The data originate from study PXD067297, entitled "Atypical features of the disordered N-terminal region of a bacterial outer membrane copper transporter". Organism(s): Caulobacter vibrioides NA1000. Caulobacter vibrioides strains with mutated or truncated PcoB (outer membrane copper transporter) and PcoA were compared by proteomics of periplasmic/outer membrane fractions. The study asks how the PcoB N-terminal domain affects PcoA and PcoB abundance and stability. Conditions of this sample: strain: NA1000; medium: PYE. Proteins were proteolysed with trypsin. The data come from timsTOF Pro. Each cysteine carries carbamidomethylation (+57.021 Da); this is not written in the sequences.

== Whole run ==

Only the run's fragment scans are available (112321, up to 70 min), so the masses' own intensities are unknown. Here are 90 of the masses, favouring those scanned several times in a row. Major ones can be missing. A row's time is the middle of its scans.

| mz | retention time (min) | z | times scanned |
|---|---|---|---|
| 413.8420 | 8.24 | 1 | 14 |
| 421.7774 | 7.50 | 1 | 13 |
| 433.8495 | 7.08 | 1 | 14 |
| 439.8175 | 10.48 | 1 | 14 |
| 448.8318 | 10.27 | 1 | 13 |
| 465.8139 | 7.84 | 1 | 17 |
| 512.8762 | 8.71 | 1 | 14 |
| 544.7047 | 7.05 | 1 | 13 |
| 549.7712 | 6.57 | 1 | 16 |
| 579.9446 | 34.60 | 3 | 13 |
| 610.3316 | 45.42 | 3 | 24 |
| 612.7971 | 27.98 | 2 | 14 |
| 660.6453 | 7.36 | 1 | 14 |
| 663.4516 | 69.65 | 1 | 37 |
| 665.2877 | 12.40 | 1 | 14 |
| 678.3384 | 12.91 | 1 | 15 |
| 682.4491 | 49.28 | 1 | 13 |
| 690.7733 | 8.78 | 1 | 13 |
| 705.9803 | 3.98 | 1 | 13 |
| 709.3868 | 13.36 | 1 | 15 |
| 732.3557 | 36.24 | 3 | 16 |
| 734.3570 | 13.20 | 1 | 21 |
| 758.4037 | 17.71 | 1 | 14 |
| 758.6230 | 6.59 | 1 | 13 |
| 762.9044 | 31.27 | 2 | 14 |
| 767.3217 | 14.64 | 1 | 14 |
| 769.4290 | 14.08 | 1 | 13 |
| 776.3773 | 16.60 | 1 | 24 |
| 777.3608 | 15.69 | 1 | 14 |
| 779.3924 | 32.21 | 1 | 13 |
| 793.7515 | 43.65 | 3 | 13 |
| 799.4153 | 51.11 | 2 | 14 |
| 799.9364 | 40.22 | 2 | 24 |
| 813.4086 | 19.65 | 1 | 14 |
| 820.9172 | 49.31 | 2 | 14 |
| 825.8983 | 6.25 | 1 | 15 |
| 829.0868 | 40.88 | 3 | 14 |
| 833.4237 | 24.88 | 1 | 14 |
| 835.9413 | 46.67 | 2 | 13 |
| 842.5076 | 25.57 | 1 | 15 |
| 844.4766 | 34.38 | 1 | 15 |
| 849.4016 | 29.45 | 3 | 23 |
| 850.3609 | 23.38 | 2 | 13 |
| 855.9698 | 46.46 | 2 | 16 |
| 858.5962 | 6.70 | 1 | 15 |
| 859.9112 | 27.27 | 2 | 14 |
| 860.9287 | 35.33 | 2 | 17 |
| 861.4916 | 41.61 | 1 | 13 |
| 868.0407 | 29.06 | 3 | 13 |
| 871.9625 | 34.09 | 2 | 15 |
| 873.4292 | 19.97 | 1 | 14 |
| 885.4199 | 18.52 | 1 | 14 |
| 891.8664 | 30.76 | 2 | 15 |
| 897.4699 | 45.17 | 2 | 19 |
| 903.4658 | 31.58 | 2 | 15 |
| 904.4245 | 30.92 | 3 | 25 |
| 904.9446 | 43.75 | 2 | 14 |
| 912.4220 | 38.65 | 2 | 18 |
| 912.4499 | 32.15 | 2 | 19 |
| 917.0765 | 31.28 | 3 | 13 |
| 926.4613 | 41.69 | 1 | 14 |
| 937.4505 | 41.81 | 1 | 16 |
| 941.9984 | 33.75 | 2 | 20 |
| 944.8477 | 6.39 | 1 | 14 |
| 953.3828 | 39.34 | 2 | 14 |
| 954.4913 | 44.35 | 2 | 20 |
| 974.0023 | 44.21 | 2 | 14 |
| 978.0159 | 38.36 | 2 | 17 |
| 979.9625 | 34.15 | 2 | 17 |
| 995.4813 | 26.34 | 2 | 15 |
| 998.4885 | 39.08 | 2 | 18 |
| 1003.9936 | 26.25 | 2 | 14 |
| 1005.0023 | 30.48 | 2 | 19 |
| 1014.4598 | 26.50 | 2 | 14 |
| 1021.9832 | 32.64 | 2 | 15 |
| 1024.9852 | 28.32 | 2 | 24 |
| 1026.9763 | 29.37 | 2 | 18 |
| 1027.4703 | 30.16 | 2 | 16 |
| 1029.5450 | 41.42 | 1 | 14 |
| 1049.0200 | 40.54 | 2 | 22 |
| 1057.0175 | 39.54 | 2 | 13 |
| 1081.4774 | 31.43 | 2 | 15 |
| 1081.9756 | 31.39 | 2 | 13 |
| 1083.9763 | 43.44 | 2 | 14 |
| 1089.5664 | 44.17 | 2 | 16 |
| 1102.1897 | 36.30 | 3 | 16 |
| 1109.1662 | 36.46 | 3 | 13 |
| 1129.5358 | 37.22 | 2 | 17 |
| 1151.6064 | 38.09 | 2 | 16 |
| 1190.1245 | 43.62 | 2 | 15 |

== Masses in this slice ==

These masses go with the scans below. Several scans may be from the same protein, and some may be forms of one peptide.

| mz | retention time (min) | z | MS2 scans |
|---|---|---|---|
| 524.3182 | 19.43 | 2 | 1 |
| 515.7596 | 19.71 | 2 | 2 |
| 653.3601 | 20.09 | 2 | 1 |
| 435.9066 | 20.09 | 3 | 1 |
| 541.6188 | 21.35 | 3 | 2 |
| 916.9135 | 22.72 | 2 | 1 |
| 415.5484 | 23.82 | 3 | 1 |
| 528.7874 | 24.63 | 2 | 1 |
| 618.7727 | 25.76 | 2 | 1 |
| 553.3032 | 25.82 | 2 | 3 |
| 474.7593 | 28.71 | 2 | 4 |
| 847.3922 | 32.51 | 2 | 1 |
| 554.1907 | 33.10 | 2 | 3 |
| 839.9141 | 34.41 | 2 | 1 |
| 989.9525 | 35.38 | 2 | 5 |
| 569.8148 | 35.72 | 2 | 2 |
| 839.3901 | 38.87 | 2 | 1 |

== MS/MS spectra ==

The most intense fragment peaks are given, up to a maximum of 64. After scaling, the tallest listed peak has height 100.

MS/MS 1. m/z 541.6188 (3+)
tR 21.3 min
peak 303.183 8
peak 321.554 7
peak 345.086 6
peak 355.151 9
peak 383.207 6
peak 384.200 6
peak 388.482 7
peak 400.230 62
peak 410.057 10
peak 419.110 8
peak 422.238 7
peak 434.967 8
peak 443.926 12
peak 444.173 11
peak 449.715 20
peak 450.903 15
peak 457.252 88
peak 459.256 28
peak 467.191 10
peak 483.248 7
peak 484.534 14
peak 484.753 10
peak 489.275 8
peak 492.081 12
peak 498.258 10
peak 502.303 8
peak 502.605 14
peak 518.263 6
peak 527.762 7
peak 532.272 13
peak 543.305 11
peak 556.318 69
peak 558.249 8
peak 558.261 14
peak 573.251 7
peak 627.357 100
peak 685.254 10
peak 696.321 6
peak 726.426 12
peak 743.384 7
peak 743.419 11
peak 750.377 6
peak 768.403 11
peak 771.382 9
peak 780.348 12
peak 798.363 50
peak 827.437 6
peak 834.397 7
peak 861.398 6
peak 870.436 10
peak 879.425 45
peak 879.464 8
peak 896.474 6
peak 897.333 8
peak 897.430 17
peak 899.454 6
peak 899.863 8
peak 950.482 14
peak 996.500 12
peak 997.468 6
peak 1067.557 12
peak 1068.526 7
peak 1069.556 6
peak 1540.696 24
Candidate peptides: {"EKPQEGEVVAVGPGAR": "99%"}
From: Co-chaperonin GroES (groES, B8H164)
Matched peaks: 627.357 = y7 | 457.252 = y5 | 556.318 = y6 | 400.230 = y4 | 798.363 = b7 | 879.425 = b8-H2O | 897.430 = b8 | 780.348 = b7-H2O | 726.426 = y8 | 996.500 = b9 | 444.173 = internal QEGE | 383.207 = y4-NH3

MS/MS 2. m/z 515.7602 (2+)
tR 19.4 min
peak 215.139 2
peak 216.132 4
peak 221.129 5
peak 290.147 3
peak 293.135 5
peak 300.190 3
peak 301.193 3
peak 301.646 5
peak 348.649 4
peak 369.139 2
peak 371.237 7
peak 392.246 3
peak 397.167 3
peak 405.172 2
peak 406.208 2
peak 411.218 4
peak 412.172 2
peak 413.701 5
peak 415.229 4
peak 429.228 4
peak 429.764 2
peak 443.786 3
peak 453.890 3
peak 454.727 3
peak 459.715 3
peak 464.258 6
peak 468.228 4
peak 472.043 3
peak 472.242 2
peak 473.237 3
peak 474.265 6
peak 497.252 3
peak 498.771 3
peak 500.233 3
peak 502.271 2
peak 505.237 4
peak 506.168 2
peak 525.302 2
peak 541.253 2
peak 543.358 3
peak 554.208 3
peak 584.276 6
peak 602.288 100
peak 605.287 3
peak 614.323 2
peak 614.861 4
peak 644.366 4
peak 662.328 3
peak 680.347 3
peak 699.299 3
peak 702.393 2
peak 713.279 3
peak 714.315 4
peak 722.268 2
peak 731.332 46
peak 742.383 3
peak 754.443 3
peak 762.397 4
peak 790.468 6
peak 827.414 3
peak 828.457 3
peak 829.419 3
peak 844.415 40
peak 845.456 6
Candidate peptides: {"SVLEPTNDR": "99%"}
From: Conserved transmembrane protein (CCNA_02678, A0A0H3CB75)
Matched peaks: 602.288 = y5 | 731.332 = y6 | 844.415 = y7 | 584.276 = y5-H2O | 301.646 = y5²⁺ | 293.135 = y5-NH3²⁺ | 413.701 = y7-H2O²⁺ | 505.237 = y4 | 411.218 = b4-H2O | 429.228 = b4 | 714.315 = y6-NH3 | 290.147 = y2 | 300.190 = b3 | 472.242 = y8²⁺

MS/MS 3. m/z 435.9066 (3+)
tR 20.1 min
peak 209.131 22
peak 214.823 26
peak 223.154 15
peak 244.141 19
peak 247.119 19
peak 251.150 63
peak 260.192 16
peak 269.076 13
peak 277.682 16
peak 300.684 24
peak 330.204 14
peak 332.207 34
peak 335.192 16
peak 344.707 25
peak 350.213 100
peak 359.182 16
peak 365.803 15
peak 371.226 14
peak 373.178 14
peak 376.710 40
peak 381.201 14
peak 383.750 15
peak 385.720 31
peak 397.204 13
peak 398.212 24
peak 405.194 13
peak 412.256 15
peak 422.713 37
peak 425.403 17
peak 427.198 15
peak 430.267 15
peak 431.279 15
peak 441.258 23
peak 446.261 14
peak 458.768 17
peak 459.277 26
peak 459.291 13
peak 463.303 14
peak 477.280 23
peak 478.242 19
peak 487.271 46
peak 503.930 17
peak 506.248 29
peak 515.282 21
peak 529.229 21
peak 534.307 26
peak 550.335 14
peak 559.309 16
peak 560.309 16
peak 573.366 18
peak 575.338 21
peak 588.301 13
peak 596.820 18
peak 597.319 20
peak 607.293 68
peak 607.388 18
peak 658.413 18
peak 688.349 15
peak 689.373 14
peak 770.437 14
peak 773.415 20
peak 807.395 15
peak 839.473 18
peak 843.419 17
Candidate peptides: {"IHVLHVTTKEE": "99%"}
From: Dihydroorotase (CCNA_00392, A0A0H3C5S1)
Matched peaks: 350.213 = b3 | 607.293 = y5 | 251.150 = b2 | 332.207 = b3-H2O | 506.248 = y4 | 300.684 = b5²⁺ | 597.319 = y10²⁺ isotope | 596.820 = y10²⁺ | 843.419 = y7 | 430.267 = internal VTTK | 688.349 = y6-H2O | 223.154 = a2 | 463.303 = b4 | 405.194 = y3 | 588.301 = y10-NH3²⁺

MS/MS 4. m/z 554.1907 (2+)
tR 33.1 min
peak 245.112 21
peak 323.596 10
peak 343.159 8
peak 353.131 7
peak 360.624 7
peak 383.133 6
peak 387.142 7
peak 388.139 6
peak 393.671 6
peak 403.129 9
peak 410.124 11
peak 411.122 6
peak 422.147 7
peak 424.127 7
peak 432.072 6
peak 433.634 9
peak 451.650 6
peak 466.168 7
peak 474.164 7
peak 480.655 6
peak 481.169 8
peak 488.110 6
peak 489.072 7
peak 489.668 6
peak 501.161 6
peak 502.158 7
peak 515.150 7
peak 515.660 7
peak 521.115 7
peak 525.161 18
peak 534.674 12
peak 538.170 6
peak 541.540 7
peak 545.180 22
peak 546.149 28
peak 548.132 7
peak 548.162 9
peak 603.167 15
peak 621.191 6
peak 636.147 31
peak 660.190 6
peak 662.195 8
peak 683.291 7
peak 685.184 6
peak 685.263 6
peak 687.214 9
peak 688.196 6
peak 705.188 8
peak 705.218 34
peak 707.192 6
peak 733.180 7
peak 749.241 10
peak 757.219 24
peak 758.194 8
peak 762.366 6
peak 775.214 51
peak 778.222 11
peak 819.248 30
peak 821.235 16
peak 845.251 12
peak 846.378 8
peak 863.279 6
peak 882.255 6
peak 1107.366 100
Candidate peptides: no confident match

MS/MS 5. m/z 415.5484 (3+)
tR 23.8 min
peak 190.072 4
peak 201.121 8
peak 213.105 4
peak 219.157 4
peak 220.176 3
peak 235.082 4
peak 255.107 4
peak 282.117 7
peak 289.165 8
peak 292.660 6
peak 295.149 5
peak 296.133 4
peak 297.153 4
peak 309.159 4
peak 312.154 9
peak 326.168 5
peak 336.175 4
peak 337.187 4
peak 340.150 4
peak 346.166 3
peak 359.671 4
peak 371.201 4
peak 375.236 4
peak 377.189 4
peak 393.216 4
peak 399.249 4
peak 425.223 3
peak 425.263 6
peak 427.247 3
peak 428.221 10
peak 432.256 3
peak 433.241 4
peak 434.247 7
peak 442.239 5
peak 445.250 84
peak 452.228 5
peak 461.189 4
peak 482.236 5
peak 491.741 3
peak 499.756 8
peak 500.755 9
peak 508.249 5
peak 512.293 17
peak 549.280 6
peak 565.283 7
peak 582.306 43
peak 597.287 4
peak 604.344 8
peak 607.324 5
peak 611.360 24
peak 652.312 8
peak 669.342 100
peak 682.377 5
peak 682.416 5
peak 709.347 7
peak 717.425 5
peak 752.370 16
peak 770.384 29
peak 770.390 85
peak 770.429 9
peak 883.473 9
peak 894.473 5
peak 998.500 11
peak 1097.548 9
Candidate peptides: {"FVDLTSHGVNR": "99%"}
From: Dihydroorotase (CCNA_00392, A0A0H3C5S1)
Matched peaks: 669.342 = y6 | 770.390 = y7 | 445.250 = y4 | 582.306 = y5 | 752.370 = y7-H2O | 998.500 = y9 | 428.221 = y4-NH3 | 883.473 = y8 | 289.165 = y2 | 499.756 = y9²⁺ | 652.312 = y6-NH3 | 565.283 = y5-NH3 | 282.117 = internal SHG | 549.280 = y10²⁺ | 442.239 = y8²⁺ | 326.168 = y6-H2O²⁺ | 371.201 = y3-NH3 | 433.241 = y8-H2O²⁺ | 377.189 = y7-NH3²⁺

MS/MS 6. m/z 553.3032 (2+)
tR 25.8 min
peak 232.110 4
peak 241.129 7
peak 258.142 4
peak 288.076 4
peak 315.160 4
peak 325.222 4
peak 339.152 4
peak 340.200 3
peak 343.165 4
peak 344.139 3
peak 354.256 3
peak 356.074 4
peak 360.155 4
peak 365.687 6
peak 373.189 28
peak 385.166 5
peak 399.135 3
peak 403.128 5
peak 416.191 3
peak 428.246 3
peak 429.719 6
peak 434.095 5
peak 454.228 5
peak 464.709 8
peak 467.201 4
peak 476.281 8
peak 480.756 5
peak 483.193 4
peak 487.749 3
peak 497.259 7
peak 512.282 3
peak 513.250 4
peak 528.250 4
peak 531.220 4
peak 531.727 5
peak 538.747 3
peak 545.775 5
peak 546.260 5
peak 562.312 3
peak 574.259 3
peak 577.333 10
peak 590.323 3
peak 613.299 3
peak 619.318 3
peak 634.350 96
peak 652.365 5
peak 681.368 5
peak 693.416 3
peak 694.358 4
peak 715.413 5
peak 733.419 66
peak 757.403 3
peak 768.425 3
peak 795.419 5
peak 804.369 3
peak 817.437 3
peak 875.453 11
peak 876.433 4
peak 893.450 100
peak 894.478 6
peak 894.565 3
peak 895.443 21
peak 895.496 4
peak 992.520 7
Candidate peptides: {"IVCVGTTSLR": "99%"}
From: S-adenosylmethionine:tRNA ribosyltransferase-isomerase (queA, B8GVF3)
Matched peaks: 893.450 = y8 | 634.350 = y6 | 733.419 = y7 | 373.189 = b3 | 577.333 = y5 | 476.281 = y4 | 992.520 = y9 | 715.413 = y7-H2O | 876.433 = y8-NH3 | 258.142 = internal VGT | 487.749 = y9-H2O²⁺

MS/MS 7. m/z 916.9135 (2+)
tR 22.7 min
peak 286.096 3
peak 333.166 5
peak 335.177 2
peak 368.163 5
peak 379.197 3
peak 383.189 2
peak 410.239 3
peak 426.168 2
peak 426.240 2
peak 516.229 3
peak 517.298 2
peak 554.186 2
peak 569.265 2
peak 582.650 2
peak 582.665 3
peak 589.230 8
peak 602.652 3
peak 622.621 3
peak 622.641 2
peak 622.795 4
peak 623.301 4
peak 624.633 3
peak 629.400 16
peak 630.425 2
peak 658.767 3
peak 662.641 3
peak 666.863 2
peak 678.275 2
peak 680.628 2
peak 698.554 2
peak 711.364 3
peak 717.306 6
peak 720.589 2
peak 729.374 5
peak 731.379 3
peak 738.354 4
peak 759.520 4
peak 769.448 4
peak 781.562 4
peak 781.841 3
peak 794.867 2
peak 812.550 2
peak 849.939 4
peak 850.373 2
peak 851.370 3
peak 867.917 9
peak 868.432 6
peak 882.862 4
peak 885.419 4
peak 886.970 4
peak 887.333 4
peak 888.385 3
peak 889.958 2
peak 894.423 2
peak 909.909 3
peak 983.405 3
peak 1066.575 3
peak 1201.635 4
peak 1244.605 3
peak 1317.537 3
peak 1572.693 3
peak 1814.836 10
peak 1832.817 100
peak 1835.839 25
Candidate peptides: {"M(+15.99)PNTEPTTTDPDALADK": "70%"}
From: Dihydroorotase (CCNA_00392, A0A0H3C5S1), if the peptide is right
Matched peaks: 1832.817 = prec | 589.230 = b5 | 729.374 = y7 | 622.795 = y12²⁺ | 623.301 = y12²⁺ isotope | 1244.605 = y12 | 888.385 = b8 | 711.364 = y7-H2O | 517.298 = y5 | 794.867 = y15²⁺

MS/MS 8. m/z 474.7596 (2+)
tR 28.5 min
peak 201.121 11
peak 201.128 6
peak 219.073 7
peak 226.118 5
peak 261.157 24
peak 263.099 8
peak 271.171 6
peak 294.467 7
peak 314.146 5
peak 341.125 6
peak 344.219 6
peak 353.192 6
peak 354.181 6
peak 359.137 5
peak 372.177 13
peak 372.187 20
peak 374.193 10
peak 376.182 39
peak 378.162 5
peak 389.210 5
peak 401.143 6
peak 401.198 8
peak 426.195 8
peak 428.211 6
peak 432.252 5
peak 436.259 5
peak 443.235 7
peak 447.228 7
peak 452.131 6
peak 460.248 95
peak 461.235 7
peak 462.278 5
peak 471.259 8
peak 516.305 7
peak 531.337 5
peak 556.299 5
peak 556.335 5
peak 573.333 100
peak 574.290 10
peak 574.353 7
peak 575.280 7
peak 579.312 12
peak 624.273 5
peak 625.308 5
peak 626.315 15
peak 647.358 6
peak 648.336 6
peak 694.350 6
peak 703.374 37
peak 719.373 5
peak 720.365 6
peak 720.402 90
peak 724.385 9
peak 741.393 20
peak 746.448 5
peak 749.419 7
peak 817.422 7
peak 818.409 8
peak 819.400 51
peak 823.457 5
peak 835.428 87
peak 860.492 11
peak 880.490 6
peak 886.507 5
Candidate peptides: {"IDFLAQNK": "99%"}
From: Dihydroorotase (CCNA_00392, A0A0H3C5S1)
Matched peaks: 573.333 = y5 | 460.248 = y4 | 720.402 = y6 | 835.428 = y7 | 376.182 = b3 | 703.374 = y6-NH3 | 261.157 = y2 | 372.187 = y3-NH3 | 201.121 = a2 | 263.099 = internal DF | 818.409 = y7-NH3 | 471.259 = b4-H2O | 817.422 = y7-H2O | 556.299 = y5-NH3 | 314.146 = internal AQN | 389.210 = y3

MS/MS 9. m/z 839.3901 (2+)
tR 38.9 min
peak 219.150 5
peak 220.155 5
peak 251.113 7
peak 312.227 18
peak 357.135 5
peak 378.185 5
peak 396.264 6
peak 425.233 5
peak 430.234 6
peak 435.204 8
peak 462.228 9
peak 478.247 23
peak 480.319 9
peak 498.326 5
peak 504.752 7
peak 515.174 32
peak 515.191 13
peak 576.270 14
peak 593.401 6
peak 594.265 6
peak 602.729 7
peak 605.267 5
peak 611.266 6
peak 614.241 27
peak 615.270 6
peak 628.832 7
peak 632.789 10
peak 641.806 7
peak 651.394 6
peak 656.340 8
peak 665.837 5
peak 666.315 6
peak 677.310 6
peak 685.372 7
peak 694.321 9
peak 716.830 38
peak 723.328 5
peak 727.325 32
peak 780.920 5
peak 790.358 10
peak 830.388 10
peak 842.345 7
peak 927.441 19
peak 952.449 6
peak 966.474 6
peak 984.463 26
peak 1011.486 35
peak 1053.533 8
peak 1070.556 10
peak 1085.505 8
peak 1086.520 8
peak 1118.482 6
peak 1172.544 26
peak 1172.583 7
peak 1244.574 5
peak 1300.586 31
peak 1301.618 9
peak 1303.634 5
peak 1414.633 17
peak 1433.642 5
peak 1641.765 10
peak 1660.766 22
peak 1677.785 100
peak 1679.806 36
Candidate peptides: {"VFMGASTGSLLVHDDE": "99%"}
From: Dihydroorotase (CCNA_00392, A0A0H3C5S1)
Matched peaks: 1677.785 = prec | 515.174 = y4 | 727.325 = y6 | 1300.586 = y13 | 614.241 = y5 | 1172.544 = y11 | 984.463 = y9 | 927.441 = y8 | 830.388 = prec-H2O²⁺ | 694.321 = b7 | 435.204 = b4 | 1085.505 = y10 | 641.806 = y13-H2O²⁺ | 378.185 = b3 | 219.150 = a2

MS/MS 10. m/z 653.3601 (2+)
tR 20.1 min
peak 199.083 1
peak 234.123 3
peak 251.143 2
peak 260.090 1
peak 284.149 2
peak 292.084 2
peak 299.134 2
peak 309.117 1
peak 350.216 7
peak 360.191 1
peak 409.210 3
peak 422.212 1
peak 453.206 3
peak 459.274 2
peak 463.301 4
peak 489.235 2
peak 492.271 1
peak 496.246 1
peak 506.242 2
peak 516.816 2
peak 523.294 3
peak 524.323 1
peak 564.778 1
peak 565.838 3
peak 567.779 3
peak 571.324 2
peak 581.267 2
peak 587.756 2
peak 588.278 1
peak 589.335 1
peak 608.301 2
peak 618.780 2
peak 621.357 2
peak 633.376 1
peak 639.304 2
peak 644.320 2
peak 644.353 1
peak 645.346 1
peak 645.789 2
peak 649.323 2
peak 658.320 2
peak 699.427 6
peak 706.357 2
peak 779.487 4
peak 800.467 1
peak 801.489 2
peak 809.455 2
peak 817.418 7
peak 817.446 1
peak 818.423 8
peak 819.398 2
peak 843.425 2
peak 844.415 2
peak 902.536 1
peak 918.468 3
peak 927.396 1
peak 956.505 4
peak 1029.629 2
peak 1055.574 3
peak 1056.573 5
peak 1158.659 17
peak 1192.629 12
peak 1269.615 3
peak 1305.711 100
The same neutral mass as scan 3, in a different charge state and at about the same time. Shared peaks include scan 3's b3, b4, y4 and y7.
Candidate peptides: {"IHVLHVTTKEE": "99%"}
From: Dihydroorotase (CCNA_00392, A0A0H3C5S1)
Matched peaks: 1305.711 = prec | 1158.659 = b10 | 1192.629 = y10 | 350.216 = b3 | 699.427 = b6 | 463.301 = b4 | 956.505 = y8 | 1055.574 = y9 | 1029.629 = b9 | 571.324 = b10-NH3²⁺ | 706.357 = y6 | 843.425 = y7 | 506.242 = y4 | 644.353 = prec-H2O²⁺ | 800.467 = b7 | 422.212 = y7²⁺

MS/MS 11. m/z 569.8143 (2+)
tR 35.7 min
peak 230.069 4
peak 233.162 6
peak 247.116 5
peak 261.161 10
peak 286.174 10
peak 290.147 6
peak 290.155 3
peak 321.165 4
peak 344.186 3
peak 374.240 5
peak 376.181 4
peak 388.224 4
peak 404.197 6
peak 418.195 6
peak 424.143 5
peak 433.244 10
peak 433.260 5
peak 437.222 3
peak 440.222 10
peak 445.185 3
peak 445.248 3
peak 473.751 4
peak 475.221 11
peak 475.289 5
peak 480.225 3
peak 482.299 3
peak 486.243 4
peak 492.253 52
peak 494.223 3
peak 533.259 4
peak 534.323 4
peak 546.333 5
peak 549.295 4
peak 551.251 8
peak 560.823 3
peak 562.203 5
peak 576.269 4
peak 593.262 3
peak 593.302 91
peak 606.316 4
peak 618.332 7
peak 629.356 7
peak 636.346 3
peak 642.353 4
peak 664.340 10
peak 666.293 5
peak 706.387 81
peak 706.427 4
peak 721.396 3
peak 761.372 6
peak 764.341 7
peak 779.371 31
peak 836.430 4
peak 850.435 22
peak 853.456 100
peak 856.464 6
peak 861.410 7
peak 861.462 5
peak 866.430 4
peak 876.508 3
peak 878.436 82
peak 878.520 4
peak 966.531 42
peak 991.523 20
Candidate peptides: {"TAIFITPGYR": "99%"}
From: S-adenosylmethionine:tRNA ribosyltransferase-isomerase (queA, B8GVF3)
Matched peaks: 853.456 = y7 | 593.302 = y5 | 706.387 = y6 | 492.253 = y4 | 966.531 = y8 | 475.221 = y4-NH3 | 433.244 = b4 | 286.174 = b3 | 261.161 = internal IF | 629.356 = b6-H2O | 233.162 = internal IF-CO | 546.333 = b5 | 374.240 = internal IFI | 475.289 = internal IFIT | 836.430 = y7-NH3 | 576.269 = y5-NH3

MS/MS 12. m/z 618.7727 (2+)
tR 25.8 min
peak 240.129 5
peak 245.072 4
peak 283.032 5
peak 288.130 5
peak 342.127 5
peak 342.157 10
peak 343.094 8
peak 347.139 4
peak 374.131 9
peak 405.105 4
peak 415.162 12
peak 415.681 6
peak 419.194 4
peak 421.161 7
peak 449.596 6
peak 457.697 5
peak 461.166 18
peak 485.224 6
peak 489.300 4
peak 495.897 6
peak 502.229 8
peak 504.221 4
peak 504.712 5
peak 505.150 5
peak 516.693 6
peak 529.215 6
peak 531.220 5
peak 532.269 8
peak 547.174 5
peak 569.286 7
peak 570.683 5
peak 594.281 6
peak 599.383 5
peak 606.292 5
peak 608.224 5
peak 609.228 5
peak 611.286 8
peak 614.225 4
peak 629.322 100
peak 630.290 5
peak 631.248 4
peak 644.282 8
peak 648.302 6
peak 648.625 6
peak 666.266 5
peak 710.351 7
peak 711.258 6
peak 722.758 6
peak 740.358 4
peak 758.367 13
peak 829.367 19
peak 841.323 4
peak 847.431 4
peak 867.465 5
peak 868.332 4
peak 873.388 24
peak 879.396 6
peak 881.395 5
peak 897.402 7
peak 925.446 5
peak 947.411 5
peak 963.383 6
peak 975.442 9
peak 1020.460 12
Candidate peptides: {"ESFDEPLRDE": "99%"}
From: Propionyl-CoA carboxylase beta chain (CCNA_02054, A0A0H3CB02)
Matched peaks: 629.322 = y5 | 873.388 = y7 | 461.166 = b4-H2O | 758.367 = y6 | 1020.460 = y8 | 532.269 = y4 | 502.229 = y8-NH3²⁺ | 342.127 = internal DEP | 608.224 = b5 | 245.072 = y2-H2O | 419.194 = y3 | 740.358 = y6-H2O

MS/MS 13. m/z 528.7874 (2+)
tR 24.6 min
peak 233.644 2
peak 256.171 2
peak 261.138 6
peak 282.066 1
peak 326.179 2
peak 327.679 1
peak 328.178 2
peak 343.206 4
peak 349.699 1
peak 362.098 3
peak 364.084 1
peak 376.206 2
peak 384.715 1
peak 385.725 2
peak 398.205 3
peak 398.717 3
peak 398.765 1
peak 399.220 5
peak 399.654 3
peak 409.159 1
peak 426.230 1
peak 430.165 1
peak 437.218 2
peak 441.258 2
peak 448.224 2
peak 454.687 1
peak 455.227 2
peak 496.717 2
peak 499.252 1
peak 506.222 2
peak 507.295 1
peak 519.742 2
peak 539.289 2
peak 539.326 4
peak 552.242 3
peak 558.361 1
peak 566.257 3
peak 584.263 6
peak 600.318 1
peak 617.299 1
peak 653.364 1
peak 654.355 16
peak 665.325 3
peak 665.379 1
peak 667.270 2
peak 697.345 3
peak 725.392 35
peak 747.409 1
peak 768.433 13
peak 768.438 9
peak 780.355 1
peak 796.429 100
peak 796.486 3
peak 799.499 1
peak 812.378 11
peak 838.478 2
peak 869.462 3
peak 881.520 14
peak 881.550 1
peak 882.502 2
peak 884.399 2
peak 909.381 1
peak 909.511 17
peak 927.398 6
Candidate peptides: {"SVRPVDAALE": "98%"}
From: Conserved transmembrane protein (CCNA_02678, A0A0H3CB75)
Matched peaks: 796.429 = b8 | 725.392 = b7 | 909.511 = b9 | 654.355 = b6 | 881.520 = a9 | 768.433 = a8 | 539.326 = b5 | 343.206 = b3 | 398.717 = b8²⁺ | 326.179 = b3-NH3 | 327.679 = b6²⁺

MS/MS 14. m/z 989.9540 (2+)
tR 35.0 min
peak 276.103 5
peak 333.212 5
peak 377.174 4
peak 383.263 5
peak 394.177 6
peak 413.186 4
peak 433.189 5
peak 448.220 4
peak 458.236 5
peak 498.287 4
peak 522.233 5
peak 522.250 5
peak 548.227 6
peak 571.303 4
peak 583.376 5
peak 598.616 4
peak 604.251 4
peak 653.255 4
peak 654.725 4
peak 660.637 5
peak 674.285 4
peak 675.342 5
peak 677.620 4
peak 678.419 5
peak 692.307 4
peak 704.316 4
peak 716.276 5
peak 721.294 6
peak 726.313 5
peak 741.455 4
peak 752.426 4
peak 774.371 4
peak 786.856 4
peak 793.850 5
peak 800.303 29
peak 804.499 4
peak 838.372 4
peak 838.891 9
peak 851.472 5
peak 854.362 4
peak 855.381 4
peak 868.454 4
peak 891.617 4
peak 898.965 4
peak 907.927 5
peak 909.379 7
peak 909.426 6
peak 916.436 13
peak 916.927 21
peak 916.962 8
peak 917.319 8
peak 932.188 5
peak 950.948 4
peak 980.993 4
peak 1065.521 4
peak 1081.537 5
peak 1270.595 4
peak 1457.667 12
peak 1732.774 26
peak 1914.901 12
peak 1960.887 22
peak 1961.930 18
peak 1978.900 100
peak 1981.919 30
Candidate peptides: {"VFM(+15.99)GASTGSLLVHDDEGVE": "99%"}
From: Dihydroorotase (CCNA_00392, A0A0H3C5S1)
Matched peaks: 1978.900 = prec | 800.303 = y7 | 1732.774 = b17 | 916.436 = b18²⁺ | 1457.667 = y14 | 394.177 = b3 | 548.227 = y5 | 433.189 = y4 | 458.236 = b5-CH4SO | 522.233 = b5 | 692.307 = b7-H2O | 854.362 = b9 | 838.372 = b16²⁺

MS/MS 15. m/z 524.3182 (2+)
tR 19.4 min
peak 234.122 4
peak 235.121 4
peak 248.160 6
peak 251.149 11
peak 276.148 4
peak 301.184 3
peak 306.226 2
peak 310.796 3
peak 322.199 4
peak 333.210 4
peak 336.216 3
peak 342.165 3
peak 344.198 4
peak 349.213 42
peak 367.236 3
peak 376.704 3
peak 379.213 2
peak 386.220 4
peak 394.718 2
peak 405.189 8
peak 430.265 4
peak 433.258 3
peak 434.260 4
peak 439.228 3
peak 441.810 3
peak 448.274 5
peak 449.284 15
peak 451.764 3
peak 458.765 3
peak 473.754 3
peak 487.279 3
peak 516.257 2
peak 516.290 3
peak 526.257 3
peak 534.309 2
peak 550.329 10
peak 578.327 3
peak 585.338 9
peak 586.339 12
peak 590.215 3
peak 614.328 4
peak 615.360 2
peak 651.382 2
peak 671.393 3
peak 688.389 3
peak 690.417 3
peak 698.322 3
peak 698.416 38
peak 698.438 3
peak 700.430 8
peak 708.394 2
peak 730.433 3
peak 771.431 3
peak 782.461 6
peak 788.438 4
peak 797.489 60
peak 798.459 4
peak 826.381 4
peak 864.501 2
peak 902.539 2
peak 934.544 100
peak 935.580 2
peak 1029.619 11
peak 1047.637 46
Relative to scan 3, this peptide measures about 258.08 Da lighter. The peaks in common include that scan's b2. Shifted by that mass: that scan's y5 to 349.213 (y3 here), y7 to 585.338 (y5 here).
Candidate peptides: {"IHVLHVTTK": "99%"}
From: Dihydroorotase (CCNA_00392, A0A0H3C5S1)
Matched peaks: 934.544 = y8 | 797.489 = y7 | 349.213 = y3 | 698.416 = y6 | 449.284 = internal VLHV | 251.149 = b2 | 585.338 = y5 | 782.461 = b7-H2O | 248.160 = y2 | 448.274 = y4 | 430.265 = y4-H2O | 458.765 = y8-H2O²⁺ | 487.279 = internal HVLH | 439.228 = internal HVTT

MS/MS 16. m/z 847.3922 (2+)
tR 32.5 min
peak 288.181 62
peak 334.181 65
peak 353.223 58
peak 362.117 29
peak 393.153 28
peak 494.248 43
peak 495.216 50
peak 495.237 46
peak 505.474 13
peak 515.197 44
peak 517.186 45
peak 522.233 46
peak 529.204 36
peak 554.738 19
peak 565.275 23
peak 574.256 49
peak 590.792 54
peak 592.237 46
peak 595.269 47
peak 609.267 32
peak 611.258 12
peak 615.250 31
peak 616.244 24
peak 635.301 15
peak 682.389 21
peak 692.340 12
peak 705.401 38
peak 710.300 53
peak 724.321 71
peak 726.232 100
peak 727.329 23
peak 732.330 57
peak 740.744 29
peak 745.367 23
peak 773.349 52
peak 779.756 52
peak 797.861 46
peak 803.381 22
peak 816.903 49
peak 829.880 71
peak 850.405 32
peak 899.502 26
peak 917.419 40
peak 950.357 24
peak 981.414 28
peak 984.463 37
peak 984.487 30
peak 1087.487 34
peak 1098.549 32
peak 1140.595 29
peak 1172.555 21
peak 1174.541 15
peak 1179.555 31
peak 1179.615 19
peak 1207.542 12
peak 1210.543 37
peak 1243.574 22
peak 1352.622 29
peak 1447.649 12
Against scan 9, the neutral mass is about 16.00 Da heavier. Shared peaks include that scan's y6, y9 and y11.
Candidate peptides: {"VFM(+15.99)GASTGSLLVHDDE": "99%"}
From: Dihydroorotase (CCNA_00392, A0A0H3C5S1)
Matched peaks: 724.321 = y14²⁺ | 522.233 = b5 | 797.861 = y15²⁺ | 494.248 = a5 | 984.463 = y9 | 609.267 = b6 | 727.329 = y6 | 1243.574 = y12 | 1172.555 = y11 | 1179.615 = b12 | 1447.649 = y14

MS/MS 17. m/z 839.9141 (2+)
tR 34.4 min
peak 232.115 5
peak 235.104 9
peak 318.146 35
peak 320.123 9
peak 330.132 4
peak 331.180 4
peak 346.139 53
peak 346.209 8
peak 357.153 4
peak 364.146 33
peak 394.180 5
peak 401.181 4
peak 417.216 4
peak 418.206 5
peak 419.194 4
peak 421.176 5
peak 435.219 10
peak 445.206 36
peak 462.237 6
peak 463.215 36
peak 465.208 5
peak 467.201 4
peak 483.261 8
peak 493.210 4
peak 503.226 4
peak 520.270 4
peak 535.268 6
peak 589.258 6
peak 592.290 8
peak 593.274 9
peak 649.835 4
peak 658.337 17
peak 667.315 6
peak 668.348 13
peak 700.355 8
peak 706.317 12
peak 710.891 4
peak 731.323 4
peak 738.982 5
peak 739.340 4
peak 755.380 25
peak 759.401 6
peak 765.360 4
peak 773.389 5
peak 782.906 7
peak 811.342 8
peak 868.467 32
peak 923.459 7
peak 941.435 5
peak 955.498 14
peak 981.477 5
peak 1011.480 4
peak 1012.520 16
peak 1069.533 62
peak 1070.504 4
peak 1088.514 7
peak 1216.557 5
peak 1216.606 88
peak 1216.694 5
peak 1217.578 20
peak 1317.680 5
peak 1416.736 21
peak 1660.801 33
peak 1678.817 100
Candidate peptides: {"DFTVFGGSLSNAHAQK": "99%"}
From: Propionyl-CoA carboxylase beta chain (CCNA_02054, A0A0H3CB02)
Matched peaks: 1678.817 = prec | 1216.606 = y12 | 1069.533 = y11 | 346.139 = b3-H2O | 445.206 = b4-H2O | 463.215 = b4 | 364.146 = b3 | 868.467 = y8 | 755.380 = y7 | 1416.736 = y14 | 658.337 = y13²⁺ | 1012.520 = y10 | 955.498 = y9 | 668.348 = y6 | 706.317 = b7-H2O | 235.104 = a2 | 483.261 = y4 | 346.209 = y3 | 700.355 = y14-NH3²⁺ | 535.268 = y11²⁺ | 667.315 = b6 | 773.389 = y15-H2O²⁺ | 394.180 = internal NAHA | 1011.480 = b10 | 649.835 = y13-NH3²⁺

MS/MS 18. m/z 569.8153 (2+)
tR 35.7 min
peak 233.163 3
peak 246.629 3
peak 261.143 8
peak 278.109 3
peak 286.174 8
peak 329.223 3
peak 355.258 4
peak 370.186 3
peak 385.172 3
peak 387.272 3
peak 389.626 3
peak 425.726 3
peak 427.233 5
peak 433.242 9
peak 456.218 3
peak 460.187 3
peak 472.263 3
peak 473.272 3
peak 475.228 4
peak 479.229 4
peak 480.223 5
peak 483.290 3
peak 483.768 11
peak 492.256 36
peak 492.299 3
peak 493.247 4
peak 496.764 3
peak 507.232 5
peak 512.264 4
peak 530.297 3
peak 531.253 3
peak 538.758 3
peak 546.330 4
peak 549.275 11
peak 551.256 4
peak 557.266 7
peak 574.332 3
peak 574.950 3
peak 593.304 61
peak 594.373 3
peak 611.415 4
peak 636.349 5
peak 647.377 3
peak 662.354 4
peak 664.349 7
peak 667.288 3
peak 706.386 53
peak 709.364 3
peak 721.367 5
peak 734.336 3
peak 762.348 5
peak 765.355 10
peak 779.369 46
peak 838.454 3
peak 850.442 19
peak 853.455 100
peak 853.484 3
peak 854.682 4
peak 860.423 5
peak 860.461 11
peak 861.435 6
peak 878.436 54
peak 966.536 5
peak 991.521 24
Same precursor as scan 11 and at about the same time. The peaks in common include scan 11's b3, b4, b5, y4, y5, y6, y7 and y8.
Candidate peptides: {"TAIFITPGYR": "99%"}
From: S-adenosylmethionine:tRNA ribosyltransferase-isomerase (queA, B8GVF3)
Matched peaks: 853.455 = y7 | 593.304 = y5 | 706.386 = y6 | 492.256 = y4 | 483.768 = y8²⁺ | 433.242 = b4 | 286.174 = b3 | 966.536 = y8 | 427.233 = y7²⁺ | 475.228 = y4-NH3 | 546.330 = b5 | 647.377 = b6

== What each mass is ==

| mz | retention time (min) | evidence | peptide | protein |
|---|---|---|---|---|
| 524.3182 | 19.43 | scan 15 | IHVLHVTTK | Dihydroorotase (A0A0H3C5S1) |
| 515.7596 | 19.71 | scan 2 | SVLEPTNDR | Conserved transmembrane protein (A0A0H3CB75) |
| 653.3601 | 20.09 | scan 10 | IHVLHVTTKEE | Dihydroorotase (A0A0H3C5S1) |
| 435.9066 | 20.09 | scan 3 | IHVLHVTTKEE | Dihydroorotase (A0A0H3C5S1) |
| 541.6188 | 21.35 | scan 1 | EKPQEGEVVAVGPGAR | groES |
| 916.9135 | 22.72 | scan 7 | M(+15.99)PNTEPTTTDPDALADK (uncertain) | Dihydroorotase (A0A0H3C5S1), if the peptide is right |
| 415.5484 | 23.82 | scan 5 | FVDLTSHGVNR | Dihydroorotase (A0A0H3C5S1) |
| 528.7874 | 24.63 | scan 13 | SVRPVDAALE | Conserved transmembrane protein (A0A0H3CB75) |
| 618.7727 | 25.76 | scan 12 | ESFDEPLRDE | Propionyl-CoA carboxylase beta chain (A0A0H3CB02) |
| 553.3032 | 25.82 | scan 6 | IVCVGTTSLR | queA |
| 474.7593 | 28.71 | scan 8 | IDFLAQNK | Dihydroorotase (A0A0H3C5S1) |
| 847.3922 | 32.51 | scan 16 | VFM(+15.99)GASTGSLLVHDDE | Dihydroorotase (A0A0H3C5S1) |
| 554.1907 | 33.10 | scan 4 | no label | - |
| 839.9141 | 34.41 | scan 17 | DFTVFGGSLSNAHAQK | Propionyl-CoA carboxylase beta chain (A0A0H3CB02) |
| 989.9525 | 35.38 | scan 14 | VFM(+15.99)GASTGSLLVHDDEGVE | Dihydroorotase (A0A0H3C5S1) |
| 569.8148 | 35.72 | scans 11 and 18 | TAIFITPGYR | queA |
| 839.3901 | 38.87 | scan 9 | VFMGASTGSLLVHDDE | Dihydroorotase (A0A0H3C5S1) |

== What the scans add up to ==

- Scans 2 and 13: 2 peptides of Conserved transmembrane protein (CCNA_02678, A0A0H3CB75). These scans cover residues 2-11 and 97-105 of its 294 residues.
- Scans 3, 5, 8, 9, 10, 14, 15 and 16: 6 peptides of Dihydroorotase (CCNA_00392, A0A0H3C5S1). These scans cover residues 150-168, 230-248 and 349-359 of its 444 residues. Scan 7 may belong here too.
- Scans 6, 11 and 18: 2 peptides of S-adenosylmethionine:tRNA ribosyltransferase-isomerase (queA, B8GVF3). These scans cover residues 269-278 and 297-306 of its 366 residues.
- Scans 12 and 17: 2 peptides of Propionyl-CoA carboxylase beta chain (CCNA_02054, A0A0H3CB02). These scans cover residues 92-107 and 257-266 of its 510 residues.